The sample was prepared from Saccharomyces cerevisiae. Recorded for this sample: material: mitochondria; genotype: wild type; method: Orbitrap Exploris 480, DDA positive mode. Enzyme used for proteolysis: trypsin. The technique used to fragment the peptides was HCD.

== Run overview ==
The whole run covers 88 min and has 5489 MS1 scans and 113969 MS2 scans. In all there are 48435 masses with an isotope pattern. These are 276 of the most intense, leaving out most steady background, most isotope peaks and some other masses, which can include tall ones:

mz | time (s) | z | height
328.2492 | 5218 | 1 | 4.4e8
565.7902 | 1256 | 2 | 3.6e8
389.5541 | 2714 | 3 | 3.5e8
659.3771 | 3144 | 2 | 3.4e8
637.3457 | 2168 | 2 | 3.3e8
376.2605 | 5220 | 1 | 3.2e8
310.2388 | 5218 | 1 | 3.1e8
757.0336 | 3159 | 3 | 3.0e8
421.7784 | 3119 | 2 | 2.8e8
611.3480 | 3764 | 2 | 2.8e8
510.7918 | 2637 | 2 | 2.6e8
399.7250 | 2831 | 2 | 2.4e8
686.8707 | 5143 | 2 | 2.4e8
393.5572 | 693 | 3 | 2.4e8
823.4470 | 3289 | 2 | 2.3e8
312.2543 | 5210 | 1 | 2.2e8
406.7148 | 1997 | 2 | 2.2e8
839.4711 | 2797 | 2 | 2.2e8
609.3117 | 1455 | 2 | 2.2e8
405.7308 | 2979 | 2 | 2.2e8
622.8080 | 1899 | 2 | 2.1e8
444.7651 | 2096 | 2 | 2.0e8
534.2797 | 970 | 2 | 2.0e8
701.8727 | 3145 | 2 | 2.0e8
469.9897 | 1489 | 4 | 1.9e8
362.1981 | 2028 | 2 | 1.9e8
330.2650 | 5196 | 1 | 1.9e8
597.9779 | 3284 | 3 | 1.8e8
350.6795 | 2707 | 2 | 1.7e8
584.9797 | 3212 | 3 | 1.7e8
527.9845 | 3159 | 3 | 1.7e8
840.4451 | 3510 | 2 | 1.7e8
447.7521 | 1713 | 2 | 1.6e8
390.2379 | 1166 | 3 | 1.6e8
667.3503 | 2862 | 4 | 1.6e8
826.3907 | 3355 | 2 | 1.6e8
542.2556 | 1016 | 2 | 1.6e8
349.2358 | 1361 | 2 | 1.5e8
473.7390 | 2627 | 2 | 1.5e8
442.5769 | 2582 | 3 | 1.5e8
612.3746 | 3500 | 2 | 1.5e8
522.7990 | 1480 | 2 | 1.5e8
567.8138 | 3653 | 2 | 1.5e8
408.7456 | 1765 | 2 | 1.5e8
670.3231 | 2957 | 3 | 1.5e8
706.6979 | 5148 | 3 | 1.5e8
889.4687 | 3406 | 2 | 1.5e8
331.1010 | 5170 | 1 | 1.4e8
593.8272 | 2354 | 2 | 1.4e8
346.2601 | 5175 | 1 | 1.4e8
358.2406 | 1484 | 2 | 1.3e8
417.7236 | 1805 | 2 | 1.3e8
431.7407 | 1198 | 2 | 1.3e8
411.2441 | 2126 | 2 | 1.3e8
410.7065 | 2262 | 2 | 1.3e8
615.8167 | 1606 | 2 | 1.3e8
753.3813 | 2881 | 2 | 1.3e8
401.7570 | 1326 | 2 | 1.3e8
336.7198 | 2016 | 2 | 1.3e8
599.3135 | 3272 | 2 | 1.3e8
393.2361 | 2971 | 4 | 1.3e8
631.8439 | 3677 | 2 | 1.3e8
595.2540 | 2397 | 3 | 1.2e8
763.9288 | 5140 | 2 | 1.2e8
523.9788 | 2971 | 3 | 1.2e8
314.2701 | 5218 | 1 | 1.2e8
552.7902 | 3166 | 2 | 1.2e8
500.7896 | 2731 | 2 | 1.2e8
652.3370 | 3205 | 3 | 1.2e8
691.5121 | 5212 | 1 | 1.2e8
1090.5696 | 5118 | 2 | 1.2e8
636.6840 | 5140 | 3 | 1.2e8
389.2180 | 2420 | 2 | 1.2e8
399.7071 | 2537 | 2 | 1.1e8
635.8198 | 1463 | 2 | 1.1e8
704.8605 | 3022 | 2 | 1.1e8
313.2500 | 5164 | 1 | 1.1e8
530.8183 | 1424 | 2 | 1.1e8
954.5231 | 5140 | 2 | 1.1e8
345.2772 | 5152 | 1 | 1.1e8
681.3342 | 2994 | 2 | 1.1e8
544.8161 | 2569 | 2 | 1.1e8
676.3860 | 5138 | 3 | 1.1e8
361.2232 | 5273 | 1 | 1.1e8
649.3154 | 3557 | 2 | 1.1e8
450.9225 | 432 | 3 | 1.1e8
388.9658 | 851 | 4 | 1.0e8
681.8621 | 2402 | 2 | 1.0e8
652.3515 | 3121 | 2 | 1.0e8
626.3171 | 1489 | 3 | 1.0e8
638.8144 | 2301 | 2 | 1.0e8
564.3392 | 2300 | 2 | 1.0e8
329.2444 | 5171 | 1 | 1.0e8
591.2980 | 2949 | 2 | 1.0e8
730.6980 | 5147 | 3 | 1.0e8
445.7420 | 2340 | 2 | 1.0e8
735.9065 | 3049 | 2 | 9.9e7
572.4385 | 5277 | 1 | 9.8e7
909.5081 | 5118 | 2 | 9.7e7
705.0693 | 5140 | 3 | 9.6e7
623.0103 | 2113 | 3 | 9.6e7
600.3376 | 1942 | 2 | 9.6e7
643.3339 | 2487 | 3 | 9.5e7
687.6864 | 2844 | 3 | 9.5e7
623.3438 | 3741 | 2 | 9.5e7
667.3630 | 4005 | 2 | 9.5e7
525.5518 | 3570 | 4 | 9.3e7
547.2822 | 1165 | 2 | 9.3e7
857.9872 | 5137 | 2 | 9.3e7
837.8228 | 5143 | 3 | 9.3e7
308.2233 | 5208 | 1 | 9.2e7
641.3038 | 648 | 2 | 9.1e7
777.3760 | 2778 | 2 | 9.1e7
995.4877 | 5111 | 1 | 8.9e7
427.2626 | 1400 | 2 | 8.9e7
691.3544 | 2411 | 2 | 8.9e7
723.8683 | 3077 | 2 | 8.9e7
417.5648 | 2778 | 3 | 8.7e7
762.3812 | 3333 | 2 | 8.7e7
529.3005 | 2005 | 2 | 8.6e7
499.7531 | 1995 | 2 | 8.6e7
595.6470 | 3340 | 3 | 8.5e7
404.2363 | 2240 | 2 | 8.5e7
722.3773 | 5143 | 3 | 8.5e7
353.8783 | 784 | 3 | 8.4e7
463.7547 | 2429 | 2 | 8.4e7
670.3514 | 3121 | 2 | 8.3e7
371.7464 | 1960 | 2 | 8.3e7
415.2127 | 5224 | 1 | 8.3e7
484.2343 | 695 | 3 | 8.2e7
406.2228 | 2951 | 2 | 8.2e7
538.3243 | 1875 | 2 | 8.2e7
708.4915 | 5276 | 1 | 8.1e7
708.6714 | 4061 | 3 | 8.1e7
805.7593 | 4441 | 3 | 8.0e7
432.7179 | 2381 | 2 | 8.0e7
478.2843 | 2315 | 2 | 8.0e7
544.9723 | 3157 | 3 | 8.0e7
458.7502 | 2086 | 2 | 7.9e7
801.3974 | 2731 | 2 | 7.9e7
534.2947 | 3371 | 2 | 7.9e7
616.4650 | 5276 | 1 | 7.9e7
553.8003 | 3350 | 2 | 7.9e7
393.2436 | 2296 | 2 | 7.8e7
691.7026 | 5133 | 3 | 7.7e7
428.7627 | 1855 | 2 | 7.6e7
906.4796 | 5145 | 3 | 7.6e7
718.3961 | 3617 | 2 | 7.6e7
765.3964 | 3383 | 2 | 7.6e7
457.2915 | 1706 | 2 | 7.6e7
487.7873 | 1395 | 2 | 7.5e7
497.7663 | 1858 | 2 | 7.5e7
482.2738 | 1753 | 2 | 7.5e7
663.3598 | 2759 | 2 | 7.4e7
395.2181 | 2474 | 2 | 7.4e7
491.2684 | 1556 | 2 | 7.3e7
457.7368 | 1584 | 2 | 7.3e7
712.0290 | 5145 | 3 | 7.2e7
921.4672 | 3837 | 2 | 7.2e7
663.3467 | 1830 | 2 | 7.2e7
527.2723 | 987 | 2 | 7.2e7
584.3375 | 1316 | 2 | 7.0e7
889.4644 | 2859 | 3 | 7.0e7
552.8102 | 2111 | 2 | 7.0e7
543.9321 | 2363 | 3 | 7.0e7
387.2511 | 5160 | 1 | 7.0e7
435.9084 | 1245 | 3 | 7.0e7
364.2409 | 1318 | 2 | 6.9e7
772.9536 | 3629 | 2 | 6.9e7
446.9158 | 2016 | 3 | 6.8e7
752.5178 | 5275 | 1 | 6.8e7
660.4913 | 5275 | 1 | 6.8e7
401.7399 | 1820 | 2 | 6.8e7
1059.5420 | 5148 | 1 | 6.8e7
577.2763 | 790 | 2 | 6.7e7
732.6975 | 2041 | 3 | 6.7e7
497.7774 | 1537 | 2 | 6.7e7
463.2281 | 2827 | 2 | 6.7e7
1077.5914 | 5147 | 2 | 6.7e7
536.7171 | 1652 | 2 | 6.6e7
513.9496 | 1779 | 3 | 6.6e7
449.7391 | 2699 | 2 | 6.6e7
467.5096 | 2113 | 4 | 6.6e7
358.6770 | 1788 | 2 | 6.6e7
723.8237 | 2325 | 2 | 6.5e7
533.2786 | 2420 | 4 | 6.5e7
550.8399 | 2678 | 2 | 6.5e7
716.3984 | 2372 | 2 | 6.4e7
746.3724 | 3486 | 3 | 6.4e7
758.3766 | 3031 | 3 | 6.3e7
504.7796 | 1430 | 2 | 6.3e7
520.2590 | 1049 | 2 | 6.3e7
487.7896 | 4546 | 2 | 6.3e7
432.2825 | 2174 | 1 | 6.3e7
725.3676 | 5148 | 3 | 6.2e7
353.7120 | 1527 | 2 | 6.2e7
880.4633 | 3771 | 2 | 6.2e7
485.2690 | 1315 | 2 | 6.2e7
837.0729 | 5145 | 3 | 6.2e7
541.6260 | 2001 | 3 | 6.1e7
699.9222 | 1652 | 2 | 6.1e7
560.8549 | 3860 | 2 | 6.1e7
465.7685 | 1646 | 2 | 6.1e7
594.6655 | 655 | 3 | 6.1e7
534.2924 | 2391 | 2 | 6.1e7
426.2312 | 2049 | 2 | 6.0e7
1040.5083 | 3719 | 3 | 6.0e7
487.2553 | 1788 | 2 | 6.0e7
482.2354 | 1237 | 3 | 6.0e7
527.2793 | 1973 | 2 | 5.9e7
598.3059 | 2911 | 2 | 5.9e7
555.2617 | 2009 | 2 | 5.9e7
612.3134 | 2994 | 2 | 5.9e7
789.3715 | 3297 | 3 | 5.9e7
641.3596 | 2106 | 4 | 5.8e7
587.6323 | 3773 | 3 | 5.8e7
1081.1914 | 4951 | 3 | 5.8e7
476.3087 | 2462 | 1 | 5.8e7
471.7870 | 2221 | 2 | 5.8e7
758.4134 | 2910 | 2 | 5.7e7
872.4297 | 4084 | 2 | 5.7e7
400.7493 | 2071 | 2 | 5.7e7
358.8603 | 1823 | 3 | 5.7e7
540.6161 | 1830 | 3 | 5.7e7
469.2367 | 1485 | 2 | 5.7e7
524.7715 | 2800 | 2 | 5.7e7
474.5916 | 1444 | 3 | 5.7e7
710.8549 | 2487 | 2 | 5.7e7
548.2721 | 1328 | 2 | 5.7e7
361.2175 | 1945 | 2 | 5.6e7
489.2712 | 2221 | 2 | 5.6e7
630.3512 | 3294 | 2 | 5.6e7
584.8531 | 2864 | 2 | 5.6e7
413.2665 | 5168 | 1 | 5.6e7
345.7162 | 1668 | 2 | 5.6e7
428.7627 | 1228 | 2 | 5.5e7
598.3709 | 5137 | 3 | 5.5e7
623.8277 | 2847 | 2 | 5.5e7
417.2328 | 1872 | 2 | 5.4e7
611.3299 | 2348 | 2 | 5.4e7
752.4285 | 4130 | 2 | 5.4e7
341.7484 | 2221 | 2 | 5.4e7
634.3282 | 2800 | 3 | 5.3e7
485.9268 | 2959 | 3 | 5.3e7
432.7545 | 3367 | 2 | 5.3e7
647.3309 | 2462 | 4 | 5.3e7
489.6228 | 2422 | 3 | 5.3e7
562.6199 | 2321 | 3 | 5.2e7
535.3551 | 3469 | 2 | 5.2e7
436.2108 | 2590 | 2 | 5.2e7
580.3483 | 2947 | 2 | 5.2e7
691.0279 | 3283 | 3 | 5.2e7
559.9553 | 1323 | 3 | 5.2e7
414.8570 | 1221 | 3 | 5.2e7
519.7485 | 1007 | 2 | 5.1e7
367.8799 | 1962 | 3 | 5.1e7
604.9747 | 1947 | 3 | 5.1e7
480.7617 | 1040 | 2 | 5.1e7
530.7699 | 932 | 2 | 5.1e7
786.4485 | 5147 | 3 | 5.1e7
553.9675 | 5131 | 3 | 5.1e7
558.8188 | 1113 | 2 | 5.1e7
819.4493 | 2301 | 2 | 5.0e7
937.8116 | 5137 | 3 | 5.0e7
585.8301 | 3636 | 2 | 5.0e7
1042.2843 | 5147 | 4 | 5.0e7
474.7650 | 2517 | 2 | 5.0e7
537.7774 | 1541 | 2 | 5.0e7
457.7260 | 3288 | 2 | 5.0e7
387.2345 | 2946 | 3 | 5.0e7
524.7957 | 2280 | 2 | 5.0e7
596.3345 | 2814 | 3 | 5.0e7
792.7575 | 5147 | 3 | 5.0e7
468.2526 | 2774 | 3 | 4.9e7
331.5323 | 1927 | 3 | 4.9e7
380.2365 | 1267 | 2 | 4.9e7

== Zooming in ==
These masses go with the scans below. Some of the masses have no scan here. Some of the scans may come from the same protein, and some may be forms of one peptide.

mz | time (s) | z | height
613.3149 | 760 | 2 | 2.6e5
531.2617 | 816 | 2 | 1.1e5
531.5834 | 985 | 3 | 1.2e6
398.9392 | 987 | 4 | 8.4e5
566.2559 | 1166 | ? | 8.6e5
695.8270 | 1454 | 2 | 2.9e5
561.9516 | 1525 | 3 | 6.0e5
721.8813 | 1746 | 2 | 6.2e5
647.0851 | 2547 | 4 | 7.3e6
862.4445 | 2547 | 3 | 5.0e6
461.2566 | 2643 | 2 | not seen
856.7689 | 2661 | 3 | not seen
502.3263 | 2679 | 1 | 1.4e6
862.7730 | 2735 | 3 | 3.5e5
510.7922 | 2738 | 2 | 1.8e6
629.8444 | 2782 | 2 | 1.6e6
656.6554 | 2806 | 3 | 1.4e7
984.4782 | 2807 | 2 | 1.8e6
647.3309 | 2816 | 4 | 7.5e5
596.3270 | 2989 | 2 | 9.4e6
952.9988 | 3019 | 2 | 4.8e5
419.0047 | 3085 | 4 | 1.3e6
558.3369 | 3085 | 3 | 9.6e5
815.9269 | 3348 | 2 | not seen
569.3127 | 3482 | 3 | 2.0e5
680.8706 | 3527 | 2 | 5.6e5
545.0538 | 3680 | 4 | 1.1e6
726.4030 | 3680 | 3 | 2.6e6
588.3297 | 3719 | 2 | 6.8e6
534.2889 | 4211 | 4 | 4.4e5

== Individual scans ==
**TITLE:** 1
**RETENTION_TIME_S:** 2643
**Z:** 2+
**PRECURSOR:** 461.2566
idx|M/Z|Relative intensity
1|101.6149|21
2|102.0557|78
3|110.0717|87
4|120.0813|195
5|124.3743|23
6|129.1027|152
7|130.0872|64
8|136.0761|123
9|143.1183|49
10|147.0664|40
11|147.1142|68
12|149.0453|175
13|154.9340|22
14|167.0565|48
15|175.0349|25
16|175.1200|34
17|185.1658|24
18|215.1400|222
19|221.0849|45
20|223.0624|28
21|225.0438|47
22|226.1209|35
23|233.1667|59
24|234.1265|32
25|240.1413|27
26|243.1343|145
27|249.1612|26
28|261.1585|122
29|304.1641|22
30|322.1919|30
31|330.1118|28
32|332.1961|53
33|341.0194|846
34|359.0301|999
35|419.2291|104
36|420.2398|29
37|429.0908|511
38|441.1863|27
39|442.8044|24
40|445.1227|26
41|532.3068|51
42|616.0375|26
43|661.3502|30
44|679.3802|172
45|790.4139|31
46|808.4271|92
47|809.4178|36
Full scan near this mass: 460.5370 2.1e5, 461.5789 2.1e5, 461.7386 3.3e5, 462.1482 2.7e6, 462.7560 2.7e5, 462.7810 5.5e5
Putative peptide: IEFLSANK, probability 0.99
Interpreted peaks: imm. E at 102.0557, imm. F at 120.0813, y1-18 at 129.1027, y1-17 at 130.0872, y1 at 147.1142, a2 at 215.1400, b2 at 243.1343, y2 at 261.1585, y3 at 332.1961, y4 at 419.2291, y5 at 532.3068, y6 at 679.3802, y7-18 at 790.4139, y7 at 808.4271

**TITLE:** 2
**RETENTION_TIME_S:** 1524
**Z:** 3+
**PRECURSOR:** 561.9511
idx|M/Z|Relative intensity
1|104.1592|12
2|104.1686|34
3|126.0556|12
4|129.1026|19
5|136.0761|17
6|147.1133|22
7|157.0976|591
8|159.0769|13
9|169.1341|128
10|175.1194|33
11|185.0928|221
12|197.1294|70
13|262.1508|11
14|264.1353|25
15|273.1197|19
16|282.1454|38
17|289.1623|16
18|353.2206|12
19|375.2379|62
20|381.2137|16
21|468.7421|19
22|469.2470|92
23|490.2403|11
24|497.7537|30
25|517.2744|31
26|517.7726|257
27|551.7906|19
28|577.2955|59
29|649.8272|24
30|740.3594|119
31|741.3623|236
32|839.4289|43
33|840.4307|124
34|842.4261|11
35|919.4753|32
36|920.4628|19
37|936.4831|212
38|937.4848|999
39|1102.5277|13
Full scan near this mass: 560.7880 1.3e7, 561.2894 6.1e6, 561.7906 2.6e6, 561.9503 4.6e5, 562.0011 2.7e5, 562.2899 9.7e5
Putative peptide: TGNLPVYSAYKN[Deamidated]GGNK, probability 0.45 or TGNLPVYSAYKNGGN[Deamidated]K, probability 0.10 or anything else, probability 0.45
The site of the modification is ambiguous.
Interpreted peaks (best match): y1-18 at 129.1026, imm. Y at 136.0761, y1 at 147.1133, b2 at 159.0769, b3 at 273.1197, y12^2 at 649.8272, precursor^2 at 842.4261, y10 at 1102.5277

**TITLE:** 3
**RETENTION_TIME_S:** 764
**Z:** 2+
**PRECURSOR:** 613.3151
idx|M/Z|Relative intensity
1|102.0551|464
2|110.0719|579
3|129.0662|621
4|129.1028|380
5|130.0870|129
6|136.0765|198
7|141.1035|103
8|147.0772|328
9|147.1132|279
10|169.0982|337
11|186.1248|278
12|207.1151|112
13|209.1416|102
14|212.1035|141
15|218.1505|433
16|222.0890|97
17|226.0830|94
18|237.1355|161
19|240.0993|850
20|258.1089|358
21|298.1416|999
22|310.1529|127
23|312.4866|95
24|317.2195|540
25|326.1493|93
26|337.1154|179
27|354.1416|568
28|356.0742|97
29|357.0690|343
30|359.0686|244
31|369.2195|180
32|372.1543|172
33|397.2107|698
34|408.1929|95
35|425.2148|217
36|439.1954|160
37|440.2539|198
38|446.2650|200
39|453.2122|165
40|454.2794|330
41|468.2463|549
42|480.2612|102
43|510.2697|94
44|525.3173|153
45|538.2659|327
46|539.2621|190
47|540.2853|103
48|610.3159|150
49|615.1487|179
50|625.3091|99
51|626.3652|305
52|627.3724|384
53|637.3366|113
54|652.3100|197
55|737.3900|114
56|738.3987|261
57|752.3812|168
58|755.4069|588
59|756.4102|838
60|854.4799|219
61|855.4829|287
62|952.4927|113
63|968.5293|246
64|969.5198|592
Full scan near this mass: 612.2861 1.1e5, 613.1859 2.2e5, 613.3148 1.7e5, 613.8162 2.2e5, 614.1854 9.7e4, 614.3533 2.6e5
Putative peptide: EQNVETAHVAK, probability 0.99
Interpreted peaks: a1 at 102.0551, imm. H at 110.0719, y1-18 at 129.1028, y1-17 at 130.0870, y1 at 147.1132, y2 at 218.1505, b2-18 at 240.0993, b2 at 258.1089, TAH internal at 310.1529, y3 at 317.2195, b3-18 at 354.1416, b3 at 372.1543, ETAH internal at 439.1954, b4-18 at 453.2122, y4 at 454.2794, y5 at 525.3173, y10-17^2 at 540.2853, y6 at 626.3652, y7-18 at 737.3900, y7 at 755.4069, y8 at 854.4799, y9 at 968.5293

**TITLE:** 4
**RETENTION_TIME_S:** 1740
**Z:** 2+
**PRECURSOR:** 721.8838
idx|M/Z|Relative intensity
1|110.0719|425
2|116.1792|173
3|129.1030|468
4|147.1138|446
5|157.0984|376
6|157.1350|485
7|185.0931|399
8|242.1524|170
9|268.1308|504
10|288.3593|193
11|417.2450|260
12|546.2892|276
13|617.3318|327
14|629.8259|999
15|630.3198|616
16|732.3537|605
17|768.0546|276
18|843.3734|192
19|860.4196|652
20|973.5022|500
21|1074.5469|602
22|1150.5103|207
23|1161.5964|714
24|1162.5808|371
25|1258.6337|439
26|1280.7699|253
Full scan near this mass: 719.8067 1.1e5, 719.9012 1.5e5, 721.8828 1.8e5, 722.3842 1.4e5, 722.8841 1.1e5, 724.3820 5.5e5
Putative peptide: LAPSTLQDAEGNVK, probability 0.99
Interpreted peaks: y1-18 at 129.1030, y1 at 147.1138, PS-28 internal at 157.0984, a2 at 157.1350, PS internal at 185.0931, LQ internal at 242.1524, y4 at 417.2450, y5 at 546.2892, y6 at 617.3318, y12^2 at 629.8259, y7 at 732.3537, y8-17 at 843.3734, y8 at 860.4196, y9 at 973.5022, y10 at 1074.5469, y11 at 1161.5964, y12 at 1258.6337

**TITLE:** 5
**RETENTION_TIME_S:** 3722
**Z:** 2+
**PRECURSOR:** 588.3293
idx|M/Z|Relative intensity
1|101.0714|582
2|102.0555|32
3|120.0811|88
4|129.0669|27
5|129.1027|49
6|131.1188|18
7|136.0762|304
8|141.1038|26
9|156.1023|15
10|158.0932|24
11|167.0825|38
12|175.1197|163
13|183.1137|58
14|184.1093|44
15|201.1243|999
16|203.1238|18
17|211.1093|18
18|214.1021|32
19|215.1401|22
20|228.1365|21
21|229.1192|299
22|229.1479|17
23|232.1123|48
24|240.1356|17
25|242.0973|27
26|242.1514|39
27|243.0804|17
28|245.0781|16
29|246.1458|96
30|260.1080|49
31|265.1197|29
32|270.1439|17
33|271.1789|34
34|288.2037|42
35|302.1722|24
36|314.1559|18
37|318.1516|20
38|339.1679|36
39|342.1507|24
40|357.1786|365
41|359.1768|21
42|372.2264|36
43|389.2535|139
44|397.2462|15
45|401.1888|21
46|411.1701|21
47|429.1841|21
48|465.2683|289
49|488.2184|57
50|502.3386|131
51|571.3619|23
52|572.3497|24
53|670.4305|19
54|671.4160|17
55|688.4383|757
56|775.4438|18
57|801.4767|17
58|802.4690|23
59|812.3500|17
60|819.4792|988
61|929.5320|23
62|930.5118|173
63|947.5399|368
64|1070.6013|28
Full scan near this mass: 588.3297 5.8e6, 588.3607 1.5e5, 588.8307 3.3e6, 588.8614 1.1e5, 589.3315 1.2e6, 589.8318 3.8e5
Putative peptide: DLQMVSLTLR, probability 0.99
Interpreted peaks: imm. Q at 101.0714, y1-17 at 158.0932, y1 at 175.1197, a2 at 201.1243, b2-18 at 211.1093, LT internal at 215.1401, b2 at 229.1192, QM-28 internal at 232.1123, LQ internal at 242.1514, QM internal at 260.1080, y2-17 at 271.1789, y2 at 288.2037, SLT internal at 302.1722, MVS internal at 318.1516, b3-18 at 339.1679, b3 at 357.1786, QMV internal at 359.1768, y3-17 at 372.2264, y3 at 389.2535, y8-18^2 at 465.2683, b4 at 488.2184, y4 at 502.3386, y5-18 at 571.3619, y6-18 at 670.4305, y6-17 at 671.4160, y6 at 688.4383, y7 at 819.4792, y8-18 at 929.5320, y8-17 at 930.5118, y8 at 947.5399

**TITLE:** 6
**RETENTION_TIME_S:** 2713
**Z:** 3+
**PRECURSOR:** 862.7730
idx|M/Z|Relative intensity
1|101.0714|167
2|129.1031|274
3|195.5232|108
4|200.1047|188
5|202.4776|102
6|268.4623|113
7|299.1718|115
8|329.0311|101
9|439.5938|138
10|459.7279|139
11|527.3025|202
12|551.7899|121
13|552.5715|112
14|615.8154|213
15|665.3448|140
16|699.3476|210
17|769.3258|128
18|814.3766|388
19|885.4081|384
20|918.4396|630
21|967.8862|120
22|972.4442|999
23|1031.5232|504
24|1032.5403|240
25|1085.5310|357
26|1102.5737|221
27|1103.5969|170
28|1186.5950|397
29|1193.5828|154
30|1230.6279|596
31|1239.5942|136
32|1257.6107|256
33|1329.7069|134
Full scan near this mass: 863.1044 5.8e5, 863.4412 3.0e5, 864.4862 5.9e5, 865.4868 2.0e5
Putative peptide: KEITTSEEIAQVATISAN[Deamidated]GDSHVGK, probability 0.90
Interpreted peaks: imm. Q at 101.0714, y1-18 at 129.1031, AQ internal at 200.1047, AQV internal at 299.1718, b8^2 at 459.7279, y5 at 527.3025, b10^2 at 551.7899, b11^2 at 615.8154, b12^2 at 665.3448, y7 at 699.3476, y8 at 814.3766, y9 at 885.4081, b8 at 918.4396, y10 at 972.4442, b9 at 1031.5232, y11 at 1085.5310, b10 at 1102.5737, y12 at 1186.5950, b11 at 1230.6279, y13-18 at 1239.5942, y13 at 1257.6107, b12 at 1329.7069

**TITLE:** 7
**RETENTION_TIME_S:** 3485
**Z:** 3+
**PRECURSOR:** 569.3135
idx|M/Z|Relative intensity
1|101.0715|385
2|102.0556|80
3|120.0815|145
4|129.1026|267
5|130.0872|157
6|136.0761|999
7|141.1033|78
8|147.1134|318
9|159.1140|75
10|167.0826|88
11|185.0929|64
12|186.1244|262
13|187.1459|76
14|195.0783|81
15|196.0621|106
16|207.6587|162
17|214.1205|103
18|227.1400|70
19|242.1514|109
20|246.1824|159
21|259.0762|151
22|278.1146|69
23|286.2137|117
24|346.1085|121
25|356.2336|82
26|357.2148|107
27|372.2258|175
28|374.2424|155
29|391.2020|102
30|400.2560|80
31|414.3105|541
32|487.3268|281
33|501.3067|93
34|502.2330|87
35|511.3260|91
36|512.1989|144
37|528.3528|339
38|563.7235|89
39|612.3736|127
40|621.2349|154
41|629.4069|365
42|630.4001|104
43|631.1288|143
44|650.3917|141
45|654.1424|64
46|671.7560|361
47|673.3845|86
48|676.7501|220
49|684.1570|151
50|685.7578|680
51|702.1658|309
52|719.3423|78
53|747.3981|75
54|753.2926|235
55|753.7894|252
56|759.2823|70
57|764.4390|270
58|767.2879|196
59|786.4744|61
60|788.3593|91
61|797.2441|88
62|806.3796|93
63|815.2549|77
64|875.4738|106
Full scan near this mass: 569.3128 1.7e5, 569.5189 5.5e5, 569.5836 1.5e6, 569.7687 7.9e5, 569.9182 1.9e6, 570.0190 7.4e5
Putative peptide: no peptide assigned

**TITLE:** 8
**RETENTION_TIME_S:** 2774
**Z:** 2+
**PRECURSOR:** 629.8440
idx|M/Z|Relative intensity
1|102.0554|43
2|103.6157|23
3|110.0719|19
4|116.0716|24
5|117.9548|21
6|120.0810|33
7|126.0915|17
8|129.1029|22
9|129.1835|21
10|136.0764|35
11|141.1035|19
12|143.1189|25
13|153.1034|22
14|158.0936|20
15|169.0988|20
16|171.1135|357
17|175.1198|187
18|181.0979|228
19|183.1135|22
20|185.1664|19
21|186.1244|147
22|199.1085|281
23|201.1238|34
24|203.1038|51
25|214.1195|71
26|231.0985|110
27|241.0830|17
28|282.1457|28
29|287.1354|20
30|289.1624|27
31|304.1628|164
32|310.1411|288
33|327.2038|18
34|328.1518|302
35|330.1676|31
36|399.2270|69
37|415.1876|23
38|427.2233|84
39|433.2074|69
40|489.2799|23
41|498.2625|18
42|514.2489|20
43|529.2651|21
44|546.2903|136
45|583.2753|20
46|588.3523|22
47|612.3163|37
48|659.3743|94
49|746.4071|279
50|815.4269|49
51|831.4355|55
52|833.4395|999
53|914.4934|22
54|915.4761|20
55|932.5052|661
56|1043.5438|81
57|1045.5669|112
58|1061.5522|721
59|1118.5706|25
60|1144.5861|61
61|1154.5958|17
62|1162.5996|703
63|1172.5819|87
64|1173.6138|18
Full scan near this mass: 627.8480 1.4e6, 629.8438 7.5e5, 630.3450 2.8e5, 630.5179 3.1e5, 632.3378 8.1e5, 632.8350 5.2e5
Putative peptide: NVLTNEVSNLR, probability 0.90
Interpreted peaks: imm. E at 102.0554, y1-17 at 158.0936, y1 at 175.1198, a2 at 186.1244, b2 at 214.1195, b3 at 327.2038, y4 at 489.2799, y5 at 588.3523, y7 at 831.4355, y9 at 1045.5669

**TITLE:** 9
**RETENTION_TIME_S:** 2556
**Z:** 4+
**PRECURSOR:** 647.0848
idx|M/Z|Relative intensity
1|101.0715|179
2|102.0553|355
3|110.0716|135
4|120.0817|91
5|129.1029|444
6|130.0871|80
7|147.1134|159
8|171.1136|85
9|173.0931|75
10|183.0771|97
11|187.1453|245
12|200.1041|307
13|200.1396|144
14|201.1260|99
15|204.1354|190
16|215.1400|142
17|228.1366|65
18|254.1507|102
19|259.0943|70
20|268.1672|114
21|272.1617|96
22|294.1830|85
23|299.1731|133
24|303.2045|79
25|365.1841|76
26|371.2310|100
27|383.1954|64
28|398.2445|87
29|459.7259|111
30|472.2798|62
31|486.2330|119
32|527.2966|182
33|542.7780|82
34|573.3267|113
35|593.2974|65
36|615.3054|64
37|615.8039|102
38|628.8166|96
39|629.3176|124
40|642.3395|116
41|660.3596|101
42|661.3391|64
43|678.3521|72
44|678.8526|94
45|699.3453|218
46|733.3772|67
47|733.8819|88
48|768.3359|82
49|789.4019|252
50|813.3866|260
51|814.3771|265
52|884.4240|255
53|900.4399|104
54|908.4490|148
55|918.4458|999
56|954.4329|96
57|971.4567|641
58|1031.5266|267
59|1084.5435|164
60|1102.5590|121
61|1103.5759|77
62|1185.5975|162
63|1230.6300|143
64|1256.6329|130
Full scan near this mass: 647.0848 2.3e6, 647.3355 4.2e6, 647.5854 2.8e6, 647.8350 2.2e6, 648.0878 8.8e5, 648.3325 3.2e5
Against scan 6, this peptide measures about 0.99 Da lighter. Shared peaks include that scan's b8, b8^2, b9, b10, b11, y5 and y7. Shifted by that mass: scan 6's y8 to 813.3866, y9 to 884.4240, y10 to 971.4567, y11 to 1084.5435, y12 to 1185.5975.
Putative peptide: KEITTSEEIAQVATISANGDSHVGK, probability 0.99
Interpreted peaks: imm. Q at 101.0715, imm. E at 102.0553, imm. H at 110.0716, y1-18 at 129.1029, y1-17 at 130.0871, y1 at 147.1134, VA internal at 171.1136, AT internal at 173.0931, IT-28 internal at 187.1453, AQ internal at 200.1041, QV-28 internal at 200.1396, IS internal at 201.1260, y2 at 204.1354, IT internal at 215.1400, QV internal at 228.1366, VAT-18 internal at 254.1507, EE internal at 259.0943, VAT internal at 272.1617, AQV internal at 299.1731, y3 at 303.2045, b3 at 371.2310, b8^2 at 459.7259, b4 at 472.2798, y10^2 at 486.2330, y5 at 527.2966, y11^2 at 542.7780, b5 at 573.3267, y12^2 at 593.2974, y13^2 at 628.8166, y13^2+i at 629.3176, b6 at 660.3596, y14^2 at 678.3521, y14^2+i at 678.8526, y7 at 699.3453, y15-18^2 at 733.3772, y15-18^2+i at 733.8819, b7 at 789.4019, y8 at 813.3866, y9 at 884.4240, b8-18 at 900.4399, b8 at 918.4458, y10-17 at 954.4329, y10 at 971.4567, b9 at 1031.5266, y11 at 1084.5435, b10 at 1102.5590, y12 at 1185.5975, b11 at 1230.6300, y13 at 1256.6329

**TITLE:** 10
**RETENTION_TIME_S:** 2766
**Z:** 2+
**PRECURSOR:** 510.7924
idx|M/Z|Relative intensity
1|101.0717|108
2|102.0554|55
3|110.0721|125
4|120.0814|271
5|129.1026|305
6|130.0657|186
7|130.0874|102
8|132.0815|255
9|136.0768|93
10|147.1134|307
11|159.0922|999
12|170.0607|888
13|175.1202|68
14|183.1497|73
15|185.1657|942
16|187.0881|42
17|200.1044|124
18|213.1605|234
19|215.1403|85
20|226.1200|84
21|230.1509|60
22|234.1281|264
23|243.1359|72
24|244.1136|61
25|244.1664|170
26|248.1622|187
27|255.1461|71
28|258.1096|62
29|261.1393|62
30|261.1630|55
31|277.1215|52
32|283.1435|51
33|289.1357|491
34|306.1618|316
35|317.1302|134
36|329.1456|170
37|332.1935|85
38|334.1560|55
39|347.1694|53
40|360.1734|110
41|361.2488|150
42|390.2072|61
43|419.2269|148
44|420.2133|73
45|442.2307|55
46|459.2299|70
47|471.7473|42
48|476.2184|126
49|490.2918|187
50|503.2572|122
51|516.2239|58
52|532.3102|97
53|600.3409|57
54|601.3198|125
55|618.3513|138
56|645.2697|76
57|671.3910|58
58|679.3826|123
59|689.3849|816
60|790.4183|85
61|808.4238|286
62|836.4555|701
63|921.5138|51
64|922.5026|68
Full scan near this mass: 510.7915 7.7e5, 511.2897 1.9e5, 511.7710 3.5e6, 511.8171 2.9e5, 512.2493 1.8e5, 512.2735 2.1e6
Relative to scan 1, this peptide measures about 99.07 Da heavier. Shared peaks include scan 1's y1, y3, y4, y5, y6 and y7.
Putative peptide: VIEFLSANK, probability 0.99
Interpreted peaks: imm. E at 102.0554, imm. F at 120.0814, y1-18 at 129.1026, y1-17 at 130.0874, y1 at 147.1134, a2 at 185.1657, b2 at 213.1605, y3 at 332.1935, IEF internal at 390.2072, y4 at 419.2269, y5 at 532.3102, y6 at 679.3826, b6 at 689.3849, y7-18 at 790.4183, y7 at 808.4238, y8 at 921.5138

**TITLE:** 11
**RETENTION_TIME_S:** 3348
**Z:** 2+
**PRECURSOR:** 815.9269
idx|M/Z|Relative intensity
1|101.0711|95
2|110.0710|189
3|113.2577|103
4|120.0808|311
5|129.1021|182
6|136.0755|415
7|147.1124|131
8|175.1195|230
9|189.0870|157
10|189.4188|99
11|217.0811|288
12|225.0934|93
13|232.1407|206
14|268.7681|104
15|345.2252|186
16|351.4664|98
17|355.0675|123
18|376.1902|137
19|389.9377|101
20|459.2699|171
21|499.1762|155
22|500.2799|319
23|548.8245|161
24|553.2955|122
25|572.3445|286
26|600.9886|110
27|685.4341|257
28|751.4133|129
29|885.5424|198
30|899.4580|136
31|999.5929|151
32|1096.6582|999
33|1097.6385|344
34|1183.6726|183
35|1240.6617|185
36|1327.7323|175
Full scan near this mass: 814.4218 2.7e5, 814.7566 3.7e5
Putative peptide: SESSGSPNSLLLNIGR, probability 0.99
Interpreted peaks: y1 at 175.1195, a2 at 189.0870, b2 at 217.0811, y2 at 232.1407, y3 at 345.2252, y4 at 459.2699, y10^2 at 548.8245, y5 at 572.3445, y6 at 685.4341, y8 at 885.5424, y9 at 999.5929, y10 at 1096.6582, y11 at 1183.6726, y13 at 1327.7323

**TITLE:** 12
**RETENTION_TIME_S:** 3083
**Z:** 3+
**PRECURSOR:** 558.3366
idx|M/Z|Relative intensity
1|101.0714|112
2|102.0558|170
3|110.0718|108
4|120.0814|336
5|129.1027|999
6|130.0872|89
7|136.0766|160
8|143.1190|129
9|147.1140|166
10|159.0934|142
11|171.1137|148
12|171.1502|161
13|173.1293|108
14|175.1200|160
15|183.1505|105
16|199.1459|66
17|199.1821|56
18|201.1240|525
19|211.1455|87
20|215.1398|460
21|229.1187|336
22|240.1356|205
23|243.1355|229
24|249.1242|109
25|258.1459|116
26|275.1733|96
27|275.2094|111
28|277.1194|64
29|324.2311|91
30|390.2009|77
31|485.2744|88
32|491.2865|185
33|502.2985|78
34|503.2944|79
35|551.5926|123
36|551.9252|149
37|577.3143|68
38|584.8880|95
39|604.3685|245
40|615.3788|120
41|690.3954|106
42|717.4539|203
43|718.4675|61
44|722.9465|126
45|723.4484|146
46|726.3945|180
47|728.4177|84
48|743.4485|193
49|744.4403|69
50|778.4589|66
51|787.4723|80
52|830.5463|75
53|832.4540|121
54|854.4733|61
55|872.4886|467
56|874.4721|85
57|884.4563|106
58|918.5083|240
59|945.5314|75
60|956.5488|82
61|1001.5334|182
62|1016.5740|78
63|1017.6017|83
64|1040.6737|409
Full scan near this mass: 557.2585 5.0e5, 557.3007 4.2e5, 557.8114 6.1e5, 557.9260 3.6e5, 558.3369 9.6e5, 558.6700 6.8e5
Putative peptide: VEFEKPLLLLSEKK, probability 0.99
Interpreted peaks: imm. E at 102.0558, imm. F at 120.0814, y1-18 at 129.1027, y1-17 at 130.0872, y1 at 147.1140, a2 at 201.1240, b2 at 229.1187, y2 at 275.2094, PLL internal at 324.2311, y4 at 491.2865, y10^2 at 584.8880, y5 at 604.3685, y6 at 717.4539, y12^2 at 722.9465, y12^2+i at 723.4484, y13-18^2 at 778.4589, y13^2 at 787.4723, y7 at 830.5463, b8 at 956.5488, y9 at 1040.6737

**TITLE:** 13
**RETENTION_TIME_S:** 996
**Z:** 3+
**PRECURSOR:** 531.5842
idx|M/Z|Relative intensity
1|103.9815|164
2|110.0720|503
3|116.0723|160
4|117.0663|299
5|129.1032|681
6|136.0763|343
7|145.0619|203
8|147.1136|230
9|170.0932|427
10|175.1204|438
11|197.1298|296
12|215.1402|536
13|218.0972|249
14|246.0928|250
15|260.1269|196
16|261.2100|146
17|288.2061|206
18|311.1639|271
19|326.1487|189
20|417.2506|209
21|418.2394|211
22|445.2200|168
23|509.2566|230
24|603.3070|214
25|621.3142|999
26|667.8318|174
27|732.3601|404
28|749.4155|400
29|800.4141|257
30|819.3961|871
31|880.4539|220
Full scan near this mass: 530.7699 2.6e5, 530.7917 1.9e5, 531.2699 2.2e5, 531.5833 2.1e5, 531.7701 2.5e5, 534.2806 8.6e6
Putative peptide: GSNESTHMKPWYR, probability 0.99
Interpreted peaks: imm. H at 110.0720, a2 at 117.0663, imm. Y at 136.0763, b2 at 145.0619, y1 at 175.1204, y4^2 at 311.1639, STH internal at 326.1487, y7^2 at 509.2566, y9^2 at 603.3070, y4 at 621.3142, y10^2 at 667.8318, y5 at 749.4155, y6 at 880.4539

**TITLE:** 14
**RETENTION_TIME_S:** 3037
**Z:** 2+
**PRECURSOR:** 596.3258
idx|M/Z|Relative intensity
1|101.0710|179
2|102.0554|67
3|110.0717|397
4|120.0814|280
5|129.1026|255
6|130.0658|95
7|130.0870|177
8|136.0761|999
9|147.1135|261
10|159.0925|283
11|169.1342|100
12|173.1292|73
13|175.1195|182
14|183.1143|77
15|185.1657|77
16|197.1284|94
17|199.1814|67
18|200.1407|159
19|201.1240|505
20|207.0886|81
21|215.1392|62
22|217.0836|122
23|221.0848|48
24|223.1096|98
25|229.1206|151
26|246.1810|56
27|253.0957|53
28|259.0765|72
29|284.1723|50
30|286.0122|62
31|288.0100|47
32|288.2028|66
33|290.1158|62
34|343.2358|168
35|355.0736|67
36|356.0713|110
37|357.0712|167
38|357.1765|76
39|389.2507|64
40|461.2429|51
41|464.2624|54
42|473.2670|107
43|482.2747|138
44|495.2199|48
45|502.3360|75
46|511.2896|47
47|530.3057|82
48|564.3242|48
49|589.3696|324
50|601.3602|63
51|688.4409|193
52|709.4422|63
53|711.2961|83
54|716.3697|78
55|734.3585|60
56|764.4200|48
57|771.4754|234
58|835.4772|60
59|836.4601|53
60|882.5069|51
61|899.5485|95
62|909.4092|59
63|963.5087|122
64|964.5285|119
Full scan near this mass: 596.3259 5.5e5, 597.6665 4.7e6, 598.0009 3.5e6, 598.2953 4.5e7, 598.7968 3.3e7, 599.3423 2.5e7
Against scan 5, this peptide measures about 15.99 Da heavier. Recurring here: scan 5's b2, b3, y1, y2, y3, y4 and y6. Shifted by that mass: that scan's y7 to 835.4772.
Putative peptide: DLQM[Oxidation]VSLTLR, probability 0.99
Interpreted peaks: imm. Q at 101.0710, y1 at 175.1195, a2 at 201.1240, b2 at 229.1206, y2 at 288.2028, b3 at 357.1765, y3 at 389.2507, y8-18^2 at 473.2670, y8^2 at 482.2747, y4 at 502.3360, y9-17^2 at 530.3057, precursor-64^2 at 564.3242, y5 at 589.3696, y6 at 688.4409, y7-64 at 771.4754, y7 at 835.4772

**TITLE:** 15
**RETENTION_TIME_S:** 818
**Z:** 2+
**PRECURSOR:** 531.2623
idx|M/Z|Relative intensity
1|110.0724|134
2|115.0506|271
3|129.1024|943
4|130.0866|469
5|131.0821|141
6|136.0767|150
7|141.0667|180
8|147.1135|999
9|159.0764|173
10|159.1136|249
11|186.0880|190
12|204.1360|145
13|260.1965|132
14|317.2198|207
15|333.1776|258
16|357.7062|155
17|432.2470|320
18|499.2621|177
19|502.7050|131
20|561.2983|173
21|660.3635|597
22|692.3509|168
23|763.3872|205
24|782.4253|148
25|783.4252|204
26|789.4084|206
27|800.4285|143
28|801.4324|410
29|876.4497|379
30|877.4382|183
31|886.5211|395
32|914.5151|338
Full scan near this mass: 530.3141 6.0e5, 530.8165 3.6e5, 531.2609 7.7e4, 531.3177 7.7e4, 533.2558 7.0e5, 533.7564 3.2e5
Putative peptide: GGASEVEVGEK, probability 0.99
Interpreted peaks: b2 at 115.0506, y1-18 at 129.1024, y1-17 at 130.0866, y1 at 147.1135, b3 at 186.0880, y3 at 333.1776, y4 at 432.2470, y6 at 660.3635, y7 at 789.4084

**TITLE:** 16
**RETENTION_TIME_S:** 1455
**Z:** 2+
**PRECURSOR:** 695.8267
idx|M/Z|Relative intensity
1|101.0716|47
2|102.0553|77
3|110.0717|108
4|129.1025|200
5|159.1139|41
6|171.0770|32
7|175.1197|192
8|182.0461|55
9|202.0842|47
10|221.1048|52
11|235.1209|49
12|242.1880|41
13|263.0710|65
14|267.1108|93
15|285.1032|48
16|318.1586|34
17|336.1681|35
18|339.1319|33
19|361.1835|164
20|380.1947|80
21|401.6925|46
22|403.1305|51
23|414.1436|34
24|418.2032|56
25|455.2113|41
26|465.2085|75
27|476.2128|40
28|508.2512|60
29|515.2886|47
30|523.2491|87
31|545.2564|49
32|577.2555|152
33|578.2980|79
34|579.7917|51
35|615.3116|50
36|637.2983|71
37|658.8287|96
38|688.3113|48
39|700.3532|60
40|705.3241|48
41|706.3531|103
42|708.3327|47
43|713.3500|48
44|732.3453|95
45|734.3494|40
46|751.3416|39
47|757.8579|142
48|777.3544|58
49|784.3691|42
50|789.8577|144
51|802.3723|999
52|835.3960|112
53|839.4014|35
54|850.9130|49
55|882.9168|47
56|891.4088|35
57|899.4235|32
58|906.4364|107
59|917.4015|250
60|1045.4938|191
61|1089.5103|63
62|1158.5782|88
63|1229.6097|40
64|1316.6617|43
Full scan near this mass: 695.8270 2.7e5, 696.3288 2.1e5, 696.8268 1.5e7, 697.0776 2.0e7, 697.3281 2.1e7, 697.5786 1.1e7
Putative peptide: unassigned

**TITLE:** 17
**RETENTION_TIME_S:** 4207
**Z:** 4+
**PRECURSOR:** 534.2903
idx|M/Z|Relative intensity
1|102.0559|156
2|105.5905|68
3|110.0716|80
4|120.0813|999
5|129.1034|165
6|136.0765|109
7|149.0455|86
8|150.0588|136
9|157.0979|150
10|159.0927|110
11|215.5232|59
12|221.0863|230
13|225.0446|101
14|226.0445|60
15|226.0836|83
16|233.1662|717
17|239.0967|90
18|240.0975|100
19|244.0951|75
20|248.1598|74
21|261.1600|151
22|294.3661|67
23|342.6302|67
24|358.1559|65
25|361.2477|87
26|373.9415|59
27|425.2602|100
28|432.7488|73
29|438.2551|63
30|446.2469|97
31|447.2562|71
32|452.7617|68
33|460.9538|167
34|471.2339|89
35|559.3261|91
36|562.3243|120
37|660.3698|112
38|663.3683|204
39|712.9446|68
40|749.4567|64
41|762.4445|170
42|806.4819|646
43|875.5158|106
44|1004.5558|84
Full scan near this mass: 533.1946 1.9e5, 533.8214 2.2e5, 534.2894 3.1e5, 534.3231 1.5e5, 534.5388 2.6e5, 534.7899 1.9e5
Putative peptide: WGNILGVNEFEIVTHHLR, probability 0.90
Interpreted peaks: imm. E at 102.0559, imm. H at 110.0716, imm. F at 120.0813, imm. W at 159.0927, b3 at 358.1559, y3 at 425.2602, b4 at 471.2339, y4 at 562.3243, y5 at 663.3683, y6 at 762.4445, y7 at 875.5158, y8 at 1004.5558

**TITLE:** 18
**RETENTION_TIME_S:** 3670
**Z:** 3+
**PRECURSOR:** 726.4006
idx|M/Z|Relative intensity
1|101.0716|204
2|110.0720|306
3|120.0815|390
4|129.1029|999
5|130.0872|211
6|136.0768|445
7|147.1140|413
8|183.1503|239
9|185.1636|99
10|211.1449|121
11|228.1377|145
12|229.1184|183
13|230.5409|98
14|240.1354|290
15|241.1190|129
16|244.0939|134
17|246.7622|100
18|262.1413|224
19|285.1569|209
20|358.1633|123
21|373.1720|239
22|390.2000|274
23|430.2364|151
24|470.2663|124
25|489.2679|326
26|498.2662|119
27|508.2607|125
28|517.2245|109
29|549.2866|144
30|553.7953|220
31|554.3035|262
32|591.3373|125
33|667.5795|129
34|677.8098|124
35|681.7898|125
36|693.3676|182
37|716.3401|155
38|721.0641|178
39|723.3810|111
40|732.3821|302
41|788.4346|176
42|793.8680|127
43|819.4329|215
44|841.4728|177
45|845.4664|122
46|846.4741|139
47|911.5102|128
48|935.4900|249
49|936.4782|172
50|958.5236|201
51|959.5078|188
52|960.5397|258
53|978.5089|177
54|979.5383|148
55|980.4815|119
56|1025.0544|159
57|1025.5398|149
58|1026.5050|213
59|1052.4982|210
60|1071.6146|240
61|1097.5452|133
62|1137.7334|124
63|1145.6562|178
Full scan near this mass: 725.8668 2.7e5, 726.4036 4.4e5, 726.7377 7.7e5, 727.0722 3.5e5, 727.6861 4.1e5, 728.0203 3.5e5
Putative peptide: KEVEILEHQLNELIVQDK, probability 0.99
Interpreted peaks: imm. Q at 101.0716, imm. H at 110.0720, y1-18 at 129.1029, y1-17 at 130.0872, y1 at 147.1140, b2-18 at 240.1354, b2-17 at 241.1190, y2 at 262.1413, EVE internal at 358.1633, y3-17 at 373.1720, y3 at 390.2000, LNEL internal at 470.2663, y4 at 489.2679, b9^2 at 553.7953, y10-18^2 at 591.3373, b12-17^2 at 723.3810, b13^2 at 788.4346, b7 at 841.4728, y14^2 at 846.4741, y8 at 958.5236, y16^2 at 960.5397, y17^2 at 1025.0544, y9 at 1071.6146

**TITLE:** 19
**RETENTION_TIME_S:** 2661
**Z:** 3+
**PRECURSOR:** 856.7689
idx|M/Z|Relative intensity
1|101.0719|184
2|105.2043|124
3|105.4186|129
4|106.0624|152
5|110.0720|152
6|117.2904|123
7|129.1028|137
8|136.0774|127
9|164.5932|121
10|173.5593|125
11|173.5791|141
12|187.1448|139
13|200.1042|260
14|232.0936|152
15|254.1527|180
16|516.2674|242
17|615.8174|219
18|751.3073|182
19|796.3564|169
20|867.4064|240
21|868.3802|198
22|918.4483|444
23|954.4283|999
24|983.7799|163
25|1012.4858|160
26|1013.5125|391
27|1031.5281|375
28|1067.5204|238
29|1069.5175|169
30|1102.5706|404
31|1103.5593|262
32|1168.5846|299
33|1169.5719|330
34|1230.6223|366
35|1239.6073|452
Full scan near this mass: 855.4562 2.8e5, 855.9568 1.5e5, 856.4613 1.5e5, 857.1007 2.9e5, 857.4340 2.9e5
Putative peptide: KEITTSEEIAQVATISAN[Ammonia-loss]GDSHVGK, probability 0.30 or anything else, probability 0.70
Interpreted peaks: imm. Q at 101.0719, imm. H at 110.0720, y1-18 at 129.1028, AQ internal at 200.1042, b9^2 at 516.2674, b11^2 at 615.8174, y8 at 796.3564, y9 at 867.4064, b8 at 918.4483, y10 at 954.4283, b20-18^2 at 1012.4858, b9-18 at 1013.5125, b9 at 1031.5281, y11 at 1067.5204, b10 at 1102.5706, y12 at 1168.5846, b11 at 1230.6223, y13 at 1239.6073

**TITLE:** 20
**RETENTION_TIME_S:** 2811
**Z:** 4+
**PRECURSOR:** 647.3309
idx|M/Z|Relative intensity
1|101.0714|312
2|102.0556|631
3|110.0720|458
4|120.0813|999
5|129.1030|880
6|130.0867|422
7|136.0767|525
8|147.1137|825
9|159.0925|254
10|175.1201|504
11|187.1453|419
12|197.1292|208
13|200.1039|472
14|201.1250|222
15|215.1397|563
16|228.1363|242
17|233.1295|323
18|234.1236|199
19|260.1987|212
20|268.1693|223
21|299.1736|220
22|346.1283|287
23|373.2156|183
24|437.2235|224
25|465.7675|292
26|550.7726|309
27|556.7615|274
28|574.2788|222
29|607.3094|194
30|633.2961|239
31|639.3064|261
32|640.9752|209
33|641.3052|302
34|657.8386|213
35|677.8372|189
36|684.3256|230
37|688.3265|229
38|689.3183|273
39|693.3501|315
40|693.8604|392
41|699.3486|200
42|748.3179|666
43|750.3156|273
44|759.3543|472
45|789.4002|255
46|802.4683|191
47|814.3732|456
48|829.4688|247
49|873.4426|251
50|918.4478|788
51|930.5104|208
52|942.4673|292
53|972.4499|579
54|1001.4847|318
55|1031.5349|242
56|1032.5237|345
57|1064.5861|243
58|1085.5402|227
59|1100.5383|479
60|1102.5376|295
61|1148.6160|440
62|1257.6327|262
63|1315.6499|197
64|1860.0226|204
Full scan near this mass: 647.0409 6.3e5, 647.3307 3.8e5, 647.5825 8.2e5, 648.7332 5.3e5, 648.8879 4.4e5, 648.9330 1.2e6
Same neutral mass as scan 6, in a different charge state, but 2 min later. Recurring here: scan 6's b8, b9, y7, y8, y10, y11 and y13.
Putative peptide: KEITTSEEIAQVATISAN[Deamidated]GDSHVGK, probability 0.90
Interpreted peaks: imm. Q at 101.0714, imm. E at 102.0556, imm. H at 110.0720, y1-18 at 129.1030, y1-17 at 130.0867, y1 at 147.1137, AQV internal at 299.1736, SEE internal at 346.1283, b11-17^2 at 607.3094, y7 at 699.3486, b7 at 789.4002, y8 at 814.3732, b8 at 918.4478, y10 at 972.4499, b9 at 1031.5349, y11 at 1085.5402, y13 at 1257.6327

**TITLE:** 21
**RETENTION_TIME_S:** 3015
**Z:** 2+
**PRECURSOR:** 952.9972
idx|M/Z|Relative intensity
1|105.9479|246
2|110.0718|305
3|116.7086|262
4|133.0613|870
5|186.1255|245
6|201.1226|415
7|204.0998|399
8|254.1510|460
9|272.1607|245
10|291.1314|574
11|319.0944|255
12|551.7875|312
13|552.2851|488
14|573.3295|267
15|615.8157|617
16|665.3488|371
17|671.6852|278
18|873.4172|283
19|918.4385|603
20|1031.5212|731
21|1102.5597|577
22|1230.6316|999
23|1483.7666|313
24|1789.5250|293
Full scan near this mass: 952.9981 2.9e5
Relative to scan 9, the neutral mass is about 680.33 Da lighter. Recurring here: that scan's b5, b8, b9, b10 and b11. Shifted by that mass: that scan's y8 to 133.0613 (y1 here), y9 to 204.0998 (y2 here), y10 to 291.1314 (y3 here).
Putative peptide: KEITTSEEIAQVATISAN, probability 0.99
Interpreted peaks: y1 at 133.0613, IS internal at 201.1226, y2 at 204.0998, VAT-18 internal at 254.1510, VAT internal at 272.1607, y3 at 291.1314, b10^2 at 551.7875, b5 at 573.3295, b11^2 at 615.8157, b12^2 at 665.3488, b8 at 918.4385, b9 at 1031.5212, b10 at 1102.5597, b11 at 1230.6316, b14-18 at 1483.7666

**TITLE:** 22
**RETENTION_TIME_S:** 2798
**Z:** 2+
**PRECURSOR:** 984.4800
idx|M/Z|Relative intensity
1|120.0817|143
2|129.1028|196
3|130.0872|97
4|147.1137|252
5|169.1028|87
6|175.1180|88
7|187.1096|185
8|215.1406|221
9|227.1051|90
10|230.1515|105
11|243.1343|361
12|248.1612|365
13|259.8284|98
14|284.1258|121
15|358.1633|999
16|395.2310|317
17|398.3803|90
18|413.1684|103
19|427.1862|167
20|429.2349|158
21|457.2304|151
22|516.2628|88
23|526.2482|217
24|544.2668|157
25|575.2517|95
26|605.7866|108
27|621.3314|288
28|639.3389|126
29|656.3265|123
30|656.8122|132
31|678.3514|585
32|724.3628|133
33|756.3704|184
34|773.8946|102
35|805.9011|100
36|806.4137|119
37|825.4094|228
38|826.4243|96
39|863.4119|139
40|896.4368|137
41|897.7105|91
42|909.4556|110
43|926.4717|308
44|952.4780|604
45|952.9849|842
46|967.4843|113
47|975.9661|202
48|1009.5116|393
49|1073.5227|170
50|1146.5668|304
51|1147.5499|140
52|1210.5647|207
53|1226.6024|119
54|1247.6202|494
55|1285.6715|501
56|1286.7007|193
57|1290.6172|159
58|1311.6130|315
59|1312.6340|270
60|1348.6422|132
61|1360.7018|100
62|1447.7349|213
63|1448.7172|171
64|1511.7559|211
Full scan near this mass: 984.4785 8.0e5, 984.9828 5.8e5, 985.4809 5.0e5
Putative peptide: LEDVSITHM[Oxidation]TFGPEFTK, probability 0.99
Interpreted peaks: imm. F at 120.0817, y1-18 at 129.1028, y1-17 at 130.0872, y1 at 147.1137, VS internal at 187.1096, a2 at 215.1406, PE internal at 227.1051, y2-18 at 230.1515, b2 at 243.1343, y2 at 248.1612, GPE internal at 284.1258, b3 at 358.1633, y3 at 395.2310, a4 at 429.2349, b4 at 457.2304, b5-18 at 526.2482, b5 at 544.2668, y10^2 at 605.7866, y5 at 621.3314, b6-18 at 639.3389, y6 at 678.3514, y13^2 at 756.3704, y14^2 at 805.9011, y7 at 825.4094, y15^2 at 863.4119, y8-17 at 909.4556, y8 at 926.4717, precursor-64^2 at 952.4780, precursor-64^2+i at 952.9849, precursor-17^2 at 975.9661, y9-64 at 1009.5116, y9 at 1073.5227, y10-64 at 1146.5668, y10 at 1210.5647, y11-64 at 1247.6202, b11 at 1290.6172, y11 at 1311.6130, y12-64 at 1360.7018, y13-64 at 1447.7349, y13 at 1511.7559

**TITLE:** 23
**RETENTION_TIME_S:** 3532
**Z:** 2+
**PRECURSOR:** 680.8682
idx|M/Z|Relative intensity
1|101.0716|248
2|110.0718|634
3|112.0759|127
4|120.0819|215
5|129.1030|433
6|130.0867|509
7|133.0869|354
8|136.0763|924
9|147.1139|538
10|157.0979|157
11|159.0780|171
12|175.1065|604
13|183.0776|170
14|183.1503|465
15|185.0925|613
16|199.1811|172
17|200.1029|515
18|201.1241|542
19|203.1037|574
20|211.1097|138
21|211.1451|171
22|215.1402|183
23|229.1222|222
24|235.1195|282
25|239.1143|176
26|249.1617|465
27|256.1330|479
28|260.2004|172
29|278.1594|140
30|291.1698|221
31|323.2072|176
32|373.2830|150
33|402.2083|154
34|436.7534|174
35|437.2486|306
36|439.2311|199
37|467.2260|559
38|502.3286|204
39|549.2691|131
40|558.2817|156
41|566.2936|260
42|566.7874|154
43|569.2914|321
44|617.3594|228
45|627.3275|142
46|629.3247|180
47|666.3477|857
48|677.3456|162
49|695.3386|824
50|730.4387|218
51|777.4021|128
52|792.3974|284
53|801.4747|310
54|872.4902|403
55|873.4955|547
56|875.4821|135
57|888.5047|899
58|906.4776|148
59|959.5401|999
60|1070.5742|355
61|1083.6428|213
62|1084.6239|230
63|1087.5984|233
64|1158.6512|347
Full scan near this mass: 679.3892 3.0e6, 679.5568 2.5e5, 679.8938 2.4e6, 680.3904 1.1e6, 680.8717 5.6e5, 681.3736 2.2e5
Putative peptide: TTAQASALDELLK, probability 0.90
Interpreted peaks: imm. Q at 101.0716, y1-18 at 129.1030, y1-17 at 130.0867, y1 at 147.1139, a2 at 175.1065, b2-18 at 185.0925, b2 at 203.1037, b3-18 at 256.1330, y2 at 260.2004, y3 at 373.2830, b4 at 402.2083, y4 at 502.3286, y5 at 617.3594, y6 at 730.4387, y7 at 801.4747, y8 at 888.5047, y9 at 959.5401, y10-17 at 1070.5742, y10 at 1087.5984, y11 at 1158.6512

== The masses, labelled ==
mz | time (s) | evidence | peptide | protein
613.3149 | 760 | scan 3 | EQNVETAHVAK | ATP14
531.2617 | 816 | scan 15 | GGASEVEVGEK | HSP60
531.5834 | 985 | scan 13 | GSNESTHMKPWYR | INA17
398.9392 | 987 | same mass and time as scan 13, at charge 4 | GSNESTHMKPWYR | INA17
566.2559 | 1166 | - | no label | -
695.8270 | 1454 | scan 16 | no label | -
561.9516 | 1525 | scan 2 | TGNLPVYSAYKN[Deamidated]GGNK (only a guess) | IMG2, if the peptide is right
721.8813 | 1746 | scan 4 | LAPSTLQDAEGNVK | ATP14
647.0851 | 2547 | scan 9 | KEITTSEEIAQVATISANGDSHVGK | HSP60
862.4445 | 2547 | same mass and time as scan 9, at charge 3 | KEITTSEEIAQVATISANGDSHVGK | HSP60
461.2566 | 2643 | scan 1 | IEFLSANK | HSP60
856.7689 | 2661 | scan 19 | KEITTSEEIAQVATISAN[Ammonia-loss]GDSHVGK (only a guess) | HSP60, if the peptide is right
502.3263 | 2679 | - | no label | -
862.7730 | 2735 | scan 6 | KEITTSEEIAQVATISAN[Deamidated]GDSHVGK | HSP60
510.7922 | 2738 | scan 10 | VIEFLSANK | HSP60
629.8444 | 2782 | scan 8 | NVLTNEVSNLR | MMT1
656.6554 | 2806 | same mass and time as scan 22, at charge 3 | LEDVSITHM[Oxidation]TFGPEFTK | PHB1
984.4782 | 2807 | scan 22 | LEDVSITHM[Oxidation]TFGPEFTK | PHB1
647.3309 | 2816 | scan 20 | KEITTSEEIAQVATISAN[Deamidated]GDSHVGK | HSP60
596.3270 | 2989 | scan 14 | DLQM[Oxidation]VSLTLR | PHB1
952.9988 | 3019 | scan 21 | KEITTSEEIAQVATISAN | HSP60
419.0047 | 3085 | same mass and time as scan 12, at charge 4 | VEFEKPLLLLSEKK | HSP60
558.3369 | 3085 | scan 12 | VEFEKPLLLLSEKK | HSP60
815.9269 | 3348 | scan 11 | SESSGSPNSLLLNIGR | PHB1
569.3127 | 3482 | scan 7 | no label | -
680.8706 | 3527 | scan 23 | TTAQASALDELLK | ADK2
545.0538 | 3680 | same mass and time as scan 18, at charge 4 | KEVEILEHQLNELIVQDK | INA17
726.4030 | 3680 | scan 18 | KEVEILEHQLNELIVQDK | INA17
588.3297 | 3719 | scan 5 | DLQMVSLTLR | PHB1
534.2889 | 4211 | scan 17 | WGNILGVNEFEIVTHHLR | MMT1

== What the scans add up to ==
- Scans 1, 6, 9, 10, 12, 15, 20 and 21: 6 peptides of Heat shock protein 60, mitochondrial (HSP60, P19882). These scans cover residues 148-181, 234-247 and 404-414 of its 572 residues. Scan 19 may belong here too.
- Scans 3 and 4: 2 peptides of ATP synthase subunit H, mitochondrial (ATP14, Q12349). These scans cover residues 48-61 and 87-97 of its 124 residues.
- Scans 5, 11, 14 and 22: 3 peptides of Prohibitin-1 (PHB1, P40961). These scans cover residues 86-95, 167-183 and 272-287 of its 287 residues.
- Scans 8 and 17: 2 peptides of Mitochondrial metal transporter 1 (MMT1, Q03218). These scans cover residues 443-471 of its 510 residues.
- Scans 13 and 18: 2 peptides of Inner membrane assembly complex subunit 17 (INA17, Q02888). These scans cover residues 140-157 and 166-178 of its 182 residues.